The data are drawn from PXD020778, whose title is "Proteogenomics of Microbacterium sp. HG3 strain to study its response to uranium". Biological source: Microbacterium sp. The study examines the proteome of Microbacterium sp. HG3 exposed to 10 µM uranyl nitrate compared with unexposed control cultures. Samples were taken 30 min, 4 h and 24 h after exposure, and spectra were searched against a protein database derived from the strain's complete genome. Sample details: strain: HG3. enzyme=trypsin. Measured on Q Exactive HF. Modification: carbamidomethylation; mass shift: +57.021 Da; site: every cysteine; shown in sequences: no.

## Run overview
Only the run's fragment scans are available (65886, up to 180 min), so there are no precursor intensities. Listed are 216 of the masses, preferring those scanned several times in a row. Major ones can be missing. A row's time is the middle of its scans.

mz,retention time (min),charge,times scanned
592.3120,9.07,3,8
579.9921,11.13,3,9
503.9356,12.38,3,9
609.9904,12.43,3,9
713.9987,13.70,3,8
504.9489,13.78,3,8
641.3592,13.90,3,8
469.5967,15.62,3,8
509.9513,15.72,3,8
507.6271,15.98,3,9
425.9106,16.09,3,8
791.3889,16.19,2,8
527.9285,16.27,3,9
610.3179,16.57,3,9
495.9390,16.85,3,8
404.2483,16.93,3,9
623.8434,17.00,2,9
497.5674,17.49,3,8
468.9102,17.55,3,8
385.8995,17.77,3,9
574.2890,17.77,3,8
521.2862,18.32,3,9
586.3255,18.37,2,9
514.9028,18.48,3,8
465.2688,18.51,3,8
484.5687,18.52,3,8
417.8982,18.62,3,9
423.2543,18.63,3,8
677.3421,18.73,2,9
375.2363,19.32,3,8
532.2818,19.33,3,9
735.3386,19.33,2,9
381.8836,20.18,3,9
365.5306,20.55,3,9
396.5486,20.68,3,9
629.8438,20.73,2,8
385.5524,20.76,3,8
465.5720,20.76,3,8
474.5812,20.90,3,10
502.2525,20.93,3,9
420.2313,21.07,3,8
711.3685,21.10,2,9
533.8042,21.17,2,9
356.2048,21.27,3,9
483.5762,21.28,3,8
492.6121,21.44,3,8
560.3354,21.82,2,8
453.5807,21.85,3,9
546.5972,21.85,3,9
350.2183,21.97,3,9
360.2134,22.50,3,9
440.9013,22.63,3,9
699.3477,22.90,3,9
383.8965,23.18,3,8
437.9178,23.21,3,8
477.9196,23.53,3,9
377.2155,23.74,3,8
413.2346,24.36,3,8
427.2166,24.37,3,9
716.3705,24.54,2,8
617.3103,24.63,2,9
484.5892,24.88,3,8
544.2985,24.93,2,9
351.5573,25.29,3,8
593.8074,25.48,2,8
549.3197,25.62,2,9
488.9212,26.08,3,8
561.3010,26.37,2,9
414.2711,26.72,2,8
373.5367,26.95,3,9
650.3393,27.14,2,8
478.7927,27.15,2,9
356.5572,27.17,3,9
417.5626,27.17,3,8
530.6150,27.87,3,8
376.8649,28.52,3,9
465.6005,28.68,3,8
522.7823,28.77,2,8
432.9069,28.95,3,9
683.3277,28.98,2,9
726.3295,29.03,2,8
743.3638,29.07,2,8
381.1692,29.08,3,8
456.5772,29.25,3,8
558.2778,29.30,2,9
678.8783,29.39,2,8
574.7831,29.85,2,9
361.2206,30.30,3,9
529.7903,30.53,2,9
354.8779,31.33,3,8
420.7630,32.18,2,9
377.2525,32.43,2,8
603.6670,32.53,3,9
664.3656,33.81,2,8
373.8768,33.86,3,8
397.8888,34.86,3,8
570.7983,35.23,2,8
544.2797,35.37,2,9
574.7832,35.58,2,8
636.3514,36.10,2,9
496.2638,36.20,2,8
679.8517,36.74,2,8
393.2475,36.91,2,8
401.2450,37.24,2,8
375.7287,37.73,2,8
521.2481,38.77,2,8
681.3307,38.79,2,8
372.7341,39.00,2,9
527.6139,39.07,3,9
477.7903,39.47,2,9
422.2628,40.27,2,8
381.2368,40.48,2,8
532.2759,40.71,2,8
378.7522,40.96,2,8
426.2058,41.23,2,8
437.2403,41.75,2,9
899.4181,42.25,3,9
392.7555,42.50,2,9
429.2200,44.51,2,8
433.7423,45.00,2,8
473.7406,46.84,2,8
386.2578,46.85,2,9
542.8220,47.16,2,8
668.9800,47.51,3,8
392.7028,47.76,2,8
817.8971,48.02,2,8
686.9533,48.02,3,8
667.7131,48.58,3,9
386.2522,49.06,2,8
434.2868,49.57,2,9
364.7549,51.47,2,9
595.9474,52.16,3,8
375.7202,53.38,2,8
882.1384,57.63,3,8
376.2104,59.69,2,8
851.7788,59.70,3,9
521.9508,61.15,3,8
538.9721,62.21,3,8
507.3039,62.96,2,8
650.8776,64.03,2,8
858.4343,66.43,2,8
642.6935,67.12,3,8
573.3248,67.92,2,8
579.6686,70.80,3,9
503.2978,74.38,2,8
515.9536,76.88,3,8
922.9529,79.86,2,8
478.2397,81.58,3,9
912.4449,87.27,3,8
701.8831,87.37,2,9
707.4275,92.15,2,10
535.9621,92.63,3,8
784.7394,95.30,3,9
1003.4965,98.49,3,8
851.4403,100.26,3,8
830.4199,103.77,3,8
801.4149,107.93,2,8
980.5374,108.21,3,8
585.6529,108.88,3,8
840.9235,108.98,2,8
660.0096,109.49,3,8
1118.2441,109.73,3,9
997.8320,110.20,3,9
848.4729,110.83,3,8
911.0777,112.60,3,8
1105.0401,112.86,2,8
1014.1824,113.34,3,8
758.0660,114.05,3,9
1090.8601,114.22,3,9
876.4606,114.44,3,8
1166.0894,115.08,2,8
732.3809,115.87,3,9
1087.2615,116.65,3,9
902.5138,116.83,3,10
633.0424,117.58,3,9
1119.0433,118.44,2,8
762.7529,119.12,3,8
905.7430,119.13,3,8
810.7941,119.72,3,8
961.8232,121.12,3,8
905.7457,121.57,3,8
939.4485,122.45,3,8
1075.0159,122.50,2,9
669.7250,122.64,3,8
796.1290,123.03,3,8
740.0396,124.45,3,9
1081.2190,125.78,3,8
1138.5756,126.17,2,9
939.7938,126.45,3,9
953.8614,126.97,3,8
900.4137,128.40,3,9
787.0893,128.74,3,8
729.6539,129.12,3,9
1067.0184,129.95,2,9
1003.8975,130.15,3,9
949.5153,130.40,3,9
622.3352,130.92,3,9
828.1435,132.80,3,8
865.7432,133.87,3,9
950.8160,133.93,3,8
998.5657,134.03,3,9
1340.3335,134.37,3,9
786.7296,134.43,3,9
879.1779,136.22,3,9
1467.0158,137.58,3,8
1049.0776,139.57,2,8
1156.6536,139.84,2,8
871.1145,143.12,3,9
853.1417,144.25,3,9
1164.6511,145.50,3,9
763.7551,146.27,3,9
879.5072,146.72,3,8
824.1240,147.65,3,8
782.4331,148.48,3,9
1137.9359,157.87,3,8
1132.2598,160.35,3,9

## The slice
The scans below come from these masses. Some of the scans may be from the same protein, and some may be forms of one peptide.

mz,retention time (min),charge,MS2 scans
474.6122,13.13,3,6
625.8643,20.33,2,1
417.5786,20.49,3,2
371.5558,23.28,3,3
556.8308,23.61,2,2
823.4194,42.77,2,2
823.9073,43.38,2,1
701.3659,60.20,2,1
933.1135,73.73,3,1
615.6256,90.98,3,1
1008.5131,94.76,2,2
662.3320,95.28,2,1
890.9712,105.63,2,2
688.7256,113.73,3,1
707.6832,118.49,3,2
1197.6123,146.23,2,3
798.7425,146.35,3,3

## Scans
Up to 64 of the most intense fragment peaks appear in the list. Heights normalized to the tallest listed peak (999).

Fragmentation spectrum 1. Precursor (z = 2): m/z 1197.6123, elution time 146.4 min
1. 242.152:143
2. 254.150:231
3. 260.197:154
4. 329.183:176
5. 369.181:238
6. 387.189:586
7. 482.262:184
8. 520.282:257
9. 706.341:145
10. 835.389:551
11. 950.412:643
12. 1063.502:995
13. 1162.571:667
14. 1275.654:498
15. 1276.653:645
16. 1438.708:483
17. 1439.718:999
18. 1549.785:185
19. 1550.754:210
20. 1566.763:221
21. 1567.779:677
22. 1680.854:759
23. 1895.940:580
Likeliest peptide: GTLDLSQLQYLVLDEADEMLK - 99%
Matched peaks: QL internal at 242.152, b3-H2O at 254.150, y2 at 260.197, LSQ internal at 329.183, b4-H2O at 369.181, b4 at 387.189, b5-H2O at 482.262, y4 at 520.282, y6 at 706.341, y7 at 835.389, y8 at 950.412, y9 at 1063.502, y10 at 1162.571, y11 at 1275.654, y11 isotope at 1276.653, y12 at 1438.708, y13 at 1566.763

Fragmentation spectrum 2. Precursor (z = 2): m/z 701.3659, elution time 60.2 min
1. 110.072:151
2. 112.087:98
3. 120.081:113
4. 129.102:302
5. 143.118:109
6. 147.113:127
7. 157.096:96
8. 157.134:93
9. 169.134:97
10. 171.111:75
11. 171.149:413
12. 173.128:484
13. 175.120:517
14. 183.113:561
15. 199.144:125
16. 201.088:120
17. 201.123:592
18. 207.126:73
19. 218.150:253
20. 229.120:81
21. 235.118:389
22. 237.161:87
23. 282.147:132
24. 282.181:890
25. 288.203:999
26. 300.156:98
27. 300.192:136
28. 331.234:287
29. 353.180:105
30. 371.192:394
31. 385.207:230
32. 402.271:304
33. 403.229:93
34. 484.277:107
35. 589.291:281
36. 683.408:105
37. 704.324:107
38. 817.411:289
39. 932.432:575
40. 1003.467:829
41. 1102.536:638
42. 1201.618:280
Likeliest peptide: VTVVADLDADDIR - 99%
Matched peaks: immonium R-NH3 at 112.087, VA-CO internal at 143.118, VA internal at 171.111, VV-CO internal at 171.149, a2 at 173.128, y1 at 175.120, b2-H2O at 183.113, VV internal at 199.144, b2 at 201.123, DL internal at 229.120, b3-H2O at 282.181, y2 at 288.203, ADL internal at 300.156, b3 at 300.192, VVAD internal at 385.207, y3 at 403.229, y5 at 589.291, y6 at 704.324, y7 at 817.411, y8 at 932.432, y9 at 1003.467, y10 at 1102.536, y11 at 1201.618

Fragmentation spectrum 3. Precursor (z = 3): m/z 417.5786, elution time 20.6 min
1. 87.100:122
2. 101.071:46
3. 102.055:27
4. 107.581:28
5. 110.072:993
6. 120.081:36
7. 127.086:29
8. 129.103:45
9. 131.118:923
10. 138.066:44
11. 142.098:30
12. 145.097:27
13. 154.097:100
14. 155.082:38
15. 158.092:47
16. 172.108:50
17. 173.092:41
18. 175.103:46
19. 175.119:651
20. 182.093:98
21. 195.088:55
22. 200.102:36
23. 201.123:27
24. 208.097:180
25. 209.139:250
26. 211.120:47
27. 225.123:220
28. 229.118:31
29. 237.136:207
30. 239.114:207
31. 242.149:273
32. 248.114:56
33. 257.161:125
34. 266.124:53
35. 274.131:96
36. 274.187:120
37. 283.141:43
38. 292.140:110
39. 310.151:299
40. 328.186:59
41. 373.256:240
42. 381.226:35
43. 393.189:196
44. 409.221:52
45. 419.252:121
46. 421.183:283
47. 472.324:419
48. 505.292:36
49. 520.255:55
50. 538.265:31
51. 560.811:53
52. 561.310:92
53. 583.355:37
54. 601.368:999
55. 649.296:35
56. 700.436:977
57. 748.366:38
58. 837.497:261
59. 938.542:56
Likeliest peptide: LQATHVEVVVR - 99%
Matched peaks: immonium Q at 101.071, immonium E at 102.055, immonium H at 110.072, AT-CO internal at 145.097, AT-H2O internal at 155.082, y1-NH3 at 158.092, QA-CO internal at 172.108, AT internal at 173.092, y1 at 175.119, QA internal at 200.102, VE-CO internal at 201.123, HV-CO internal at 209.139, TH-CO internal at 211.120, b2-NH3 at 225.123, VE internal at 229.118, HV internal at 237.136, TH internal at 239.114, b2 at 242.149, y2-NH3 at 257.161, y2 at 274.187, ATH-H2O internal at 292.140, ATH internal at 310.151, VEV internal at 328.186, y3 at 373.256, ATHV internal at 409.221, y7++ at 419.252, y4 at 472.324, y9++ at 505.292, y10-NH3++ at 560.811, y5-H2O at 583.355, y5 at 601.368, y6 at 700.436, y7 at 837.497, y8 at 938.542

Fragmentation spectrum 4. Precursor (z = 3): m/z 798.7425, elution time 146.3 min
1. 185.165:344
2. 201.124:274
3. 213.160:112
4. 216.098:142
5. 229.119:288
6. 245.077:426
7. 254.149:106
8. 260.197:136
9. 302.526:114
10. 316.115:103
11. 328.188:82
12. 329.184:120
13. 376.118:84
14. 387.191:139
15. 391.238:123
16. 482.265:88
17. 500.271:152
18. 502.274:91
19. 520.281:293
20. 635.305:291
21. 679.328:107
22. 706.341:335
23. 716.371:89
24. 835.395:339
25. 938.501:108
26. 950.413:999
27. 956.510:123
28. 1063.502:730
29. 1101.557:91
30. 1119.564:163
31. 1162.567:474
Same neutral mass as scan 1, in a different charge state and at about the same time. The peaks in common include that scan's b4, y2, y4, y6, y7, y8, y9 and y10.
Likeliest peptide: GTLDLSQLQYLVLDEADEMLK - 99%
Matched peaks: LV-CO internal at 185.165, LS internal at 201.124, LV internal at 213.160, SQ internal at 216.098, LD internal at 229.119, DE internal at 245.077, b3-H2O at 254.149, y2 at 260.197, DEA internal at 316.115, VLD internal at 328.188, LSQ internal at 329.184, DEM internal at 376.118, b4 at 387.191, y3 at 391.238, b5-H2O at 482.265, b5 at 500.271, y4-H2O at 502.274, y4 at 520.281, y5 at 635.305, y6 at 706.341, y7 at 835.395, b9-H2O at 938.501, y8 at 950.413, b9 at 956.510, y9 at 1063.502, b10-H2O at 1101.557, b10 at 1119.564, y10 at 1162.567

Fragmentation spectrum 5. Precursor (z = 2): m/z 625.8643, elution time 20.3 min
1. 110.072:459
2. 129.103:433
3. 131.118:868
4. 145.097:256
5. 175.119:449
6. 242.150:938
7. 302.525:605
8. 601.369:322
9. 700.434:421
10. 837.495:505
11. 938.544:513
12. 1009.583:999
The same neutral mass as scan 3, in a different charge state and at about the same time. The peaks in common include that scan's b2, y1, y5, y6, y7 and y8.
Likeliest peptide: LQATHVEVVVR - 99%
Matched peaks: immonium H at 110.072, y1 at 175.119, b2 at 242.150, y5 at 601.369, y6 at 700.434, y7 at 837.495, y8 at 938.544, y9 at 1009.583

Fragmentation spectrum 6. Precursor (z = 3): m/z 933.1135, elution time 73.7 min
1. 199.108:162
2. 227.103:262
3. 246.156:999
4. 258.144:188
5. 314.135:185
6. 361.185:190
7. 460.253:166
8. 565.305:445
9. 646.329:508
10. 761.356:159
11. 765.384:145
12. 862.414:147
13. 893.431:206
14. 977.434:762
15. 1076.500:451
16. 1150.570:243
Likeliest peptide: SAVPESPSPGLGAPTTGGSAVDTDWVDAR - 90%
Matched peaks: PT internal at 199.108, PE internal at 227.103, y2 at 246.156, b3 at 258.144, PES internal at 314.135, y3 at 361.185, y4 at 460.253, y5 at 646.329, y6 at 761.356, y7 at 862.414, y8 at 977.434, y9 at 1076.500, b13 at 1150.570

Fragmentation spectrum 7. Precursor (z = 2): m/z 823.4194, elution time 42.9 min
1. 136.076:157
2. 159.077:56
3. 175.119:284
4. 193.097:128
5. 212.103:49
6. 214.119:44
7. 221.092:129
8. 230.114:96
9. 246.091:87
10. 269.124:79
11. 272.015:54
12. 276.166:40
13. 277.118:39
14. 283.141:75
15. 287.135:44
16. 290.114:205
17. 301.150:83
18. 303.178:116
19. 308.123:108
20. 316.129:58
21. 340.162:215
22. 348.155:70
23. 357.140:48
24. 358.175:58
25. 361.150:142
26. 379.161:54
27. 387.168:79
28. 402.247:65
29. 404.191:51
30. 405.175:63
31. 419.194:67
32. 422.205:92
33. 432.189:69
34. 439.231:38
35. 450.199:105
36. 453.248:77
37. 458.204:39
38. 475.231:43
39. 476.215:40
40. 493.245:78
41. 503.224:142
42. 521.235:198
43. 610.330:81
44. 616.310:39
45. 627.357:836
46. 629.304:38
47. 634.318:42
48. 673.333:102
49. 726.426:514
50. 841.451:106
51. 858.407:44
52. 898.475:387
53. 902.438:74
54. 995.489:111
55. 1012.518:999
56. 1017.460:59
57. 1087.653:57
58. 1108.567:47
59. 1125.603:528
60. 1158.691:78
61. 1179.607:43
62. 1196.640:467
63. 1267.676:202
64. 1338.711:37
Likeliest peptide: GYSAAAINGDVPQVQR - 99%
Matched peaks: immonium Y at 136.076, SA internal at 159.077, y1 at 175.119, a2 at 193.097, SAA-H2O internal at 212.103, AAA internal at 214.119, b2 at 221.092, SAA internal at 230.114, b3-H2O at 290.114, SAAA internal at 301.150, y2 at 303.178, b3 at 308.123, b4-H2O at 361.150, b4 at 379.161, y3 at 402.247, a5 at 422.205, b5-H2O at 432.189, b5 at 450.199, PQVQ internal at 453.248, a6 at 493.245, b6-H2O at 503.224, b6 at 521.235, y5-NH3 at 610.330, b7-H2O at 616.310, y5 at 627.357, b7 at 634.318, y6 at 726.426, y7 at 841.451, y8 at 898.475, y9-NH3 at 995.489, y9 at 1012.518, y10-NH3 at 1108.567, y10 at 1125.603, y11-NH3 at 1179.607, y11 at 1196.640, y12 at 1267.676, y13 at 1338.711

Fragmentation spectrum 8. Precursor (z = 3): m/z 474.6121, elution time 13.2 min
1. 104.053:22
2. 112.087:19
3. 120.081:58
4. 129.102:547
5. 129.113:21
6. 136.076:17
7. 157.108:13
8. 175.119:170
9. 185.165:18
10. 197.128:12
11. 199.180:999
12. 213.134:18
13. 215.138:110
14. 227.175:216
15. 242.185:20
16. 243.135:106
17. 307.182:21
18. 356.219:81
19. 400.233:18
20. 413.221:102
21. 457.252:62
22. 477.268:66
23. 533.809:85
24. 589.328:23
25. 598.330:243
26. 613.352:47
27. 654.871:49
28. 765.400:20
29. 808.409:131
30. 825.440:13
Likeliest peptide: LIEIKPDRGPGAR - 65%; or LIEIKPDRGPAGR - 35%
Matched peaks under the best match: immonium R-NH3 at 112.087, immonium R at 129.113, y1-H2O at 157.108, y1 at 175.119, a2 at 199.180, IE-CO internal at 215.138, b2 at 227.175, IK internal at 242.185, IE internal at 243.135, y6++ at 307.182, b3 at 356.219, y4 at 400.233, y8++ at 413.221, y5 at 457.252, y9++ at 477.268, y10++ at 533.809, y11-H2O++ at 589.328, y11++ at 598.330, y6 at 613.352, y12++ at 654.871, y8-NH3 at 808.409, y8 at 825.440

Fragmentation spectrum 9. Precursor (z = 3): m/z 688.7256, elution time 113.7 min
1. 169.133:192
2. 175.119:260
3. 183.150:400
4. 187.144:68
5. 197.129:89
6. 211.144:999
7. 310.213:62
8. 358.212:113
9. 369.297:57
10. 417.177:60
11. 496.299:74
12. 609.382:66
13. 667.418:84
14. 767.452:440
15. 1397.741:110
Likeliest peptide: LPVPLFPGFDTLGTLAHLR - 90%
Matched peaks: PV-CO internal at 169.133, y1 at 175.119, a2 at 183.150, PV internal at 197.129, b2 at 211.144, b3 at 310.213, PLF internal at 358.212, PGFD internal at 417.177, y4 at 496.299, y5 at 609.382, b6 at 667.418, y7 at 767.452, y13 at 1397.741

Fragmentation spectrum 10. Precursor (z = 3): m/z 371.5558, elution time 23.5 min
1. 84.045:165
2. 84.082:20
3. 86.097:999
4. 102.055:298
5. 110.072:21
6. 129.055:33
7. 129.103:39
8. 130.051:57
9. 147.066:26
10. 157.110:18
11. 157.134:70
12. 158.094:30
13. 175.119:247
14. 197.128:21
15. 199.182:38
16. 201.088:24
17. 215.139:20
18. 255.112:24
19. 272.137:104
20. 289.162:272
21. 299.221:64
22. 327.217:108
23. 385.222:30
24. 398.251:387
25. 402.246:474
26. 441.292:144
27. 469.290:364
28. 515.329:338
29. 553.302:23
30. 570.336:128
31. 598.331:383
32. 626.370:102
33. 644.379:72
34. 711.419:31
Likeliest peptide: RAVAAELLNR - 99%
Matched peaks: immonium E-H2O at 84.045, immonium L/I at 86.097, immonium E at 102.055, y1-H2O at 157.110, y1-NH3 at 158.094, y1 at 175.119, AE internal at 201.088, y2-NH3 at 272.137, y2 at 289.162, a3 at 299.221, b3 at 327.217, y3-NH3 at 385.222, b4 at 398.251, y3 at 402.246, a5 at 441.292, b5 at 469.290, y4 at 515.329, a6 at 570.336, b6 at 598.331, y5 at 644.379, b7 at 711.419

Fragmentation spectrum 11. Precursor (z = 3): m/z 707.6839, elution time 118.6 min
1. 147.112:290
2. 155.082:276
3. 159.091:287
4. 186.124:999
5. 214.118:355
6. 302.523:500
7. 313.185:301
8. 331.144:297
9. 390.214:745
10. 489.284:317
Likeliest peptide: NVVCAVEALDEEFGVVGWK - 90%
Matched peaks: y1 at 147.112, immonium W at 159.091, a2 at 186.124, b2 at 214.118, b3 at 313.185, VCA internal at 331.144, y3 at 390.214, y4 at 489.284

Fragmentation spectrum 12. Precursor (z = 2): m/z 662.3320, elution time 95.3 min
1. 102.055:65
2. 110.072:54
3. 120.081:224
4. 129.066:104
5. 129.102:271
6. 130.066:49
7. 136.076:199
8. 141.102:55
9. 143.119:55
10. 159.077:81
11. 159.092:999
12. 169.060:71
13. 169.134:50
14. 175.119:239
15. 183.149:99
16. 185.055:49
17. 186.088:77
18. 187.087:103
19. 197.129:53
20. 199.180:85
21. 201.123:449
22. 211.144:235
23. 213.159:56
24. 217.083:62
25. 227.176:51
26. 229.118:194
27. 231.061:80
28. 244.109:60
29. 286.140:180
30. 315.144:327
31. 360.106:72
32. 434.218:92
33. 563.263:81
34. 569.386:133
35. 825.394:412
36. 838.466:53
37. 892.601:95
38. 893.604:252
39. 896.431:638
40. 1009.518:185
Likeliest peptide: AGWLAYVEAMGR - 99%
Matched peaks: immonium E at 102.055, b2 at 129.066, immonium Y at 136.076, immonium W at 159.092, y1 at 175.119, VE-CO internal at 201.123, VE internal at 229.118, GW internal at 244.109, b3 at 315.144, y4 at 434.218, y5 at 563.263, y7 at 825.394, y8 at 896.431, y9 at 1009.518

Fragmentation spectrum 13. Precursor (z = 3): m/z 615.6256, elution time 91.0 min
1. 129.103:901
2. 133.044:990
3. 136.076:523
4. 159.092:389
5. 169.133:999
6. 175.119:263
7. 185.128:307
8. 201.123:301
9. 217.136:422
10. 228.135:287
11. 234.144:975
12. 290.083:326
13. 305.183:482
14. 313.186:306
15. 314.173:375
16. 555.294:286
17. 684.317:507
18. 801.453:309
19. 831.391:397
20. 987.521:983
Likeliest peptide: ELALQVCEAFESYASK - 90%
Matched peaks: y1-H2O at 129.103, immonium C(cam) at 133.044, immonium Y at 136.076, y2 at 234.144, y3 at 305.183, ALQ internal at 313.186, b3 at 314.173, y6 at 684.317, y7 at 831.391

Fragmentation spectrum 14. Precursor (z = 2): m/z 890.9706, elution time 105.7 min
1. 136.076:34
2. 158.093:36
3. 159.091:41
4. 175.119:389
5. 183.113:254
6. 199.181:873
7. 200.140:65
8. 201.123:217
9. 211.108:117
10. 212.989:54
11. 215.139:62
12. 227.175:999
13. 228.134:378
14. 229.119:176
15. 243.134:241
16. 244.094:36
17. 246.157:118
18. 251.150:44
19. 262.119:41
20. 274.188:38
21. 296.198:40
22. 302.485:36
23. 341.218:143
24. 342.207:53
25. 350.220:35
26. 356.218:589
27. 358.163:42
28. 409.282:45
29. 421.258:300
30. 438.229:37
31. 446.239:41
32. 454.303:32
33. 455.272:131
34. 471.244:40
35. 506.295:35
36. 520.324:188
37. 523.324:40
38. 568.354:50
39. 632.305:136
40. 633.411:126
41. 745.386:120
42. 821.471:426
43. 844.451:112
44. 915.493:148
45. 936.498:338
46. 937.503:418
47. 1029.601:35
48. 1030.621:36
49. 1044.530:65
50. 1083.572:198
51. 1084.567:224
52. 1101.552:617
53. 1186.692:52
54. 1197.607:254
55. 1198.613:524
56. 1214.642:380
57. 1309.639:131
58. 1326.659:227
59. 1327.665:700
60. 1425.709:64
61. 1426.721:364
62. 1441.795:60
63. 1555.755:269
Likeliest peptide: ILEVENFDGMIVFVR - 99%
Matched peaks: y1-NH3 at 158.093, y1 at 175.119, a2 at 199.181, EV-CO internal at 201.123, EV-H2O internal at 211.108, LE-CO internal at 215.139, b2 at 227.175, EV internal at 229.119, LE internal at 243.134, EN internal at 244.094, NF internal at 262.119, y2 at 274.188, b3 at 356.218, EVE internal at 358.163, y3 at 421.258, LEVE internal at 471.244, y4 at 520.324, y5 at 633.411, y7 at 821.471, y8 at 936.498, y9 at 1083.572, y9 isotope at 1084.567, y10 at 1197.607, y11-NH3 at 1309.639, y11 at 1326.659, y12 at 1425.709

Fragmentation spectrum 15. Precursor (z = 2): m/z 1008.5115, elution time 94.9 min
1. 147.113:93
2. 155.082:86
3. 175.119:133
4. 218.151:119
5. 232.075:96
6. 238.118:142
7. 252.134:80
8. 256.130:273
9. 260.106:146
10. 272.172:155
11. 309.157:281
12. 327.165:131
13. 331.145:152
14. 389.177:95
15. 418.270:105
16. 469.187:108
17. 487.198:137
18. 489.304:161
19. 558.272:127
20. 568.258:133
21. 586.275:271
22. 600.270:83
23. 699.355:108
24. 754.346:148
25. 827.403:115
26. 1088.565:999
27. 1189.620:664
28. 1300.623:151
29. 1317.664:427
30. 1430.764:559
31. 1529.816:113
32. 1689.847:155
Likeliest peptide: GPTACVLQTPEEMLATVAK - 99%
Matched peaks: y1 at 147.113, b2 at 155.082, y2 at 218.151, AC internal at 232.075, b3-H2O at 238.118, b3 at 256.130, CV internal at 260.106, b4-H2O at 309.157, b4 at 327.165, ACV internal at 331.145, y4 at 418.270, b5-H2O at 469.187, b5 at 487.198, y5 at 489.304, a6 at 558.272, b6-H2O at 568.258, b6 at 586.275, PEEML internal at 600.270, b7 at 699.355, b8 at 827.403, y10 at 1088.565, y11 at 1189.620, y12-NH3 at 1300.623, y12 at 1317.664, y13 at 1430.764, y14 at 1529.816, y15 at 1689.847

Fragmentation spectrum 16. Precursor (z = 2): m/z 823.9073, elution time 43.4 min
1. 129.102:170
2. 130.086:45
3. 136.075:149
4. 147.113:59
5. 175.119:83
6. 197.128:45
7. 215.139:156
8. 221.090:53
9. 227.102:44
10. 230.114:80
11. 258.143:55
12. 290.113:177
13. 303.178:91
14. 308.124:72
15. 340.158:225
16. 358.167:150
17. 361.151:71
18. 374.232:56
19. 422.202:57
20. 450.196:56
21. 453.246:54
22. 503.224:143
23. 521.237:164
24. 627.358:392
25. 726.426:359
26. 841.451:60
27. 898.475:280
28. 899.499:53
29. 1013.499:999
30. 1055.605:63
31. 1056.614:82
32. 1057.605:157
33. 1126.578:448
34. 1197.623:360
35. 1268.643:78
Compared with scan 7, the neutral mass is about 0.98 Da heavier. Recurring here: that scan's b5, b6, y1, y2, y5, y6, y7 and y8. Shifted by that mass: scan 7's y9 to 1013.499, y10 to 1126.578, y11 to 1197.623, y12 to 1268.643.
Likeliest peptide: GYSAAAIN(+0.98)GDVPQVQR - 99%
Matched peaks: immonium Y at 136.075, y1 at 175.119, VP internal at 197.128, b2 at 221.090, SAA internal at 230.114, b3-H2O at 290.113, y2 at 303.178, b3 at 308.124, b4-H2O at 361.151, a5 at 422.202, b5 at 450.196, PQVQ internal at 453.246, b6-H2O at 503.224, b6 at 521.237, y5 at 627.358, y6 at 726.426, y7 at 841.451, y8 at 898.475, y9 at 1013.499, y10 at 1126.578, y11 at 1197.623, y12 at 1268.643

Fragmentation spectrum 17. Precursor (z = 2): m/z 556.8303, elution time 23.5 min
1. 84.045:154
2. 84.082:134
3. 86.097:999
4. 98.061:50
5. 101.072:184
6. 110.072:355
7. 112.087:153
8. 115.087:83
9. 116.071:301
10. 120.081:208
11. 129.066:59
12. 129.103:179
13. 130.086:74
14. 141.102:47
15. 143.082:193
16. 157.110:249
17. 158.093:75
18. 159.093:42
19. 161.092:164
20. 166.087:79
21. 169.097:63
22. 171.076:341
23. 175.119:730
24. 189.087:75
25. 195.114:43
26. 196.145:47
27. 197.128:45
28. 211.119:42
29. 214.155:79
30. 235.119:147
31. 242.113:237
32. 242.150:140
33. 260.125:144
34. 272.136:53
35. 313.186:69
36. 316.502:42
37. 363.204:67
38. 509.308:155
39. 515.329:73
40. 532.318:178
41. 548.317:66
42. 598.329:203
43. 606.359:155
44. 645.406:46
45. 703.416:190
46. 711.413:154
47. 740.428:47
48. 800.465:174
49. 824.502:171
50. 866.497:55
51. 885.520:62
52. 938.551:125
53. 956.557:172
Same neutral mass as scan 10, at another charge and at about the same time. The peaks in common include scan 10's b6, b7, y1 and y4.
Likeliest peptide: RAVAAELLNR - 99%
Matched peaks: immonium E-H2O at 84.045, immonium L/I at 86.097, immonium R-NH3 at 112.087, y1-H2O at 157.110, y1-NH3 at 158.093, y1 at 175.119, b2-NH3 at 211.119, AVA internal at 242.150, y2-NH3 at 272.136, AVAA internal at 313.186, y4 at 515.329, prec-NH3++ at 548.317, b6 at 598.329, b7 at 711.413, b8 at 824.502, y8 at 885.520, b9 at 938.551, y9 at 956.557

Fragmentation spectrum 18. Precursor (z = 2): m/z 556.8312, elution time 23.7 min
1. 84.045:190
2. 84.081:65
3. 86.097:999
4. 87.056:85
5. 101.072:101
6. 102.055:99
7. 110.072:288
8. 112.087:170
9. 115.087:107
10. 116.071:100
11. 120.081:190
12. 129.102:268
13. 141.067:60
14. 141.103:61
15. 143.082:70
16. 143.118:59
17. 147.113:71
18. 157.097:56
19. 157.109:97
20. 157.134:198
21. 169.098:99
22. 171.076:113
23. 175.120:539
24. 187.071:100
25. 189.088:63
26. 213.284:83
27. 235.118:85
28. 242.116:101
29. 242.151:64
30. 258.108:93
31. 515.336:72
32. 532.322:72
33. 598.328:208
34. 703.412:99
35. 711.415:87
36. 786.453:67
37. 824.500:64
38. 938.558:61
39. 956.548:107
Same precursor as scan 17 and at about the same time. Recurring here: scan 17's b6, b7, b8, b9, y1, y4 and y9.
Likeliest peptide: RAVAAELLNR - 99%
Matched peaks: immonium E-H2O at 84.045, immonium L/I at 86.097, immonium N at 87.056, immonium E at 102.055, immonium R-NH3 at 112.087, AA-CO internal at 115.087, AA internal at 143.082, y1-H2O at 157.109, y1 at 175.120, AVA internal at 242.151, y4 at 515.336, b6 at 598.328, b7 at 711.415, y7 at 786.453, b8 at 824.500, b9 at 938.558, y9 at 956.548

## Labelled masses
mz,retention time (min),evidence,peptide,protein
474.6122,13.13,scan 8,LIEIKPDRGPGAR (uncertain),"deaD, if the peptide is right"
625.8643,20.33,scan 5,LQATHVEVVVR,-
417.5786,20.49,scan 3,LQATHVEVVVR,-
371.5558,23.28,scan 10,RAVAAELLNR,-
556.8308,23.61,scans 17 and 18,RAVAAELLNR,-
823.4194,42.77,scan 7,GYSAAAINGDVPQVQR,deaD
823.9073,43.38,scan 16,GYSAAAIN(+0.98)GDVPQVQR,deaD
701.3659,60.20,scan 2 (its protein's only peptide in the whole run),VTVVADLDADDIR,GntR family transcriptional regulator (A0AAD3X2S1) (rests on one peptide)
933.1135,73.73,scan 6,SAVPESPSPGLGAPTTGGSAVDTDWVDAR,-
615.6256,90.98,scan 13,ELALQVCEAFESYASK,deaD
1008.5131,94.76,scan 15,GPTACVLQTPEEMLATVAK,DNA-(apurinic or apyrimidinic site) lyase (A0A4Y4B2F1)
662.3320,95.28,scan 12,AGWLAYVEAMGR,Sphingosine kinase (A0A4Y4B5I1)
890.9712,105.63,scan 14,ILEVENFDGMIVFVR,deaD
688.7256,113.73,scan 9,LPVPLFPGFDTLGTLAHLR,-
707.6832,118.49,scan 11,NVVCAVEALDEEFGVVGWK,-
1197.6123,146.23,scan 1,GTLDLSQLQYLVLDEADEMLK,deaD
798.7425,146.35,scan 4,GTLDLSQLQYLVLDEADEMLK,deaD

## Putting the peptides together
- Scans 1, 4, 7, 13, 14 and 16: 4 peptides of ATP-dependent RNA helicase DeaD (deaD, A0A4Y4B6P1, Microbacterium maritypicum). These scans cover residues 92-107, 150-170, 246-260 and 276-291 of its 608 residues. Scan 8 may belong here too.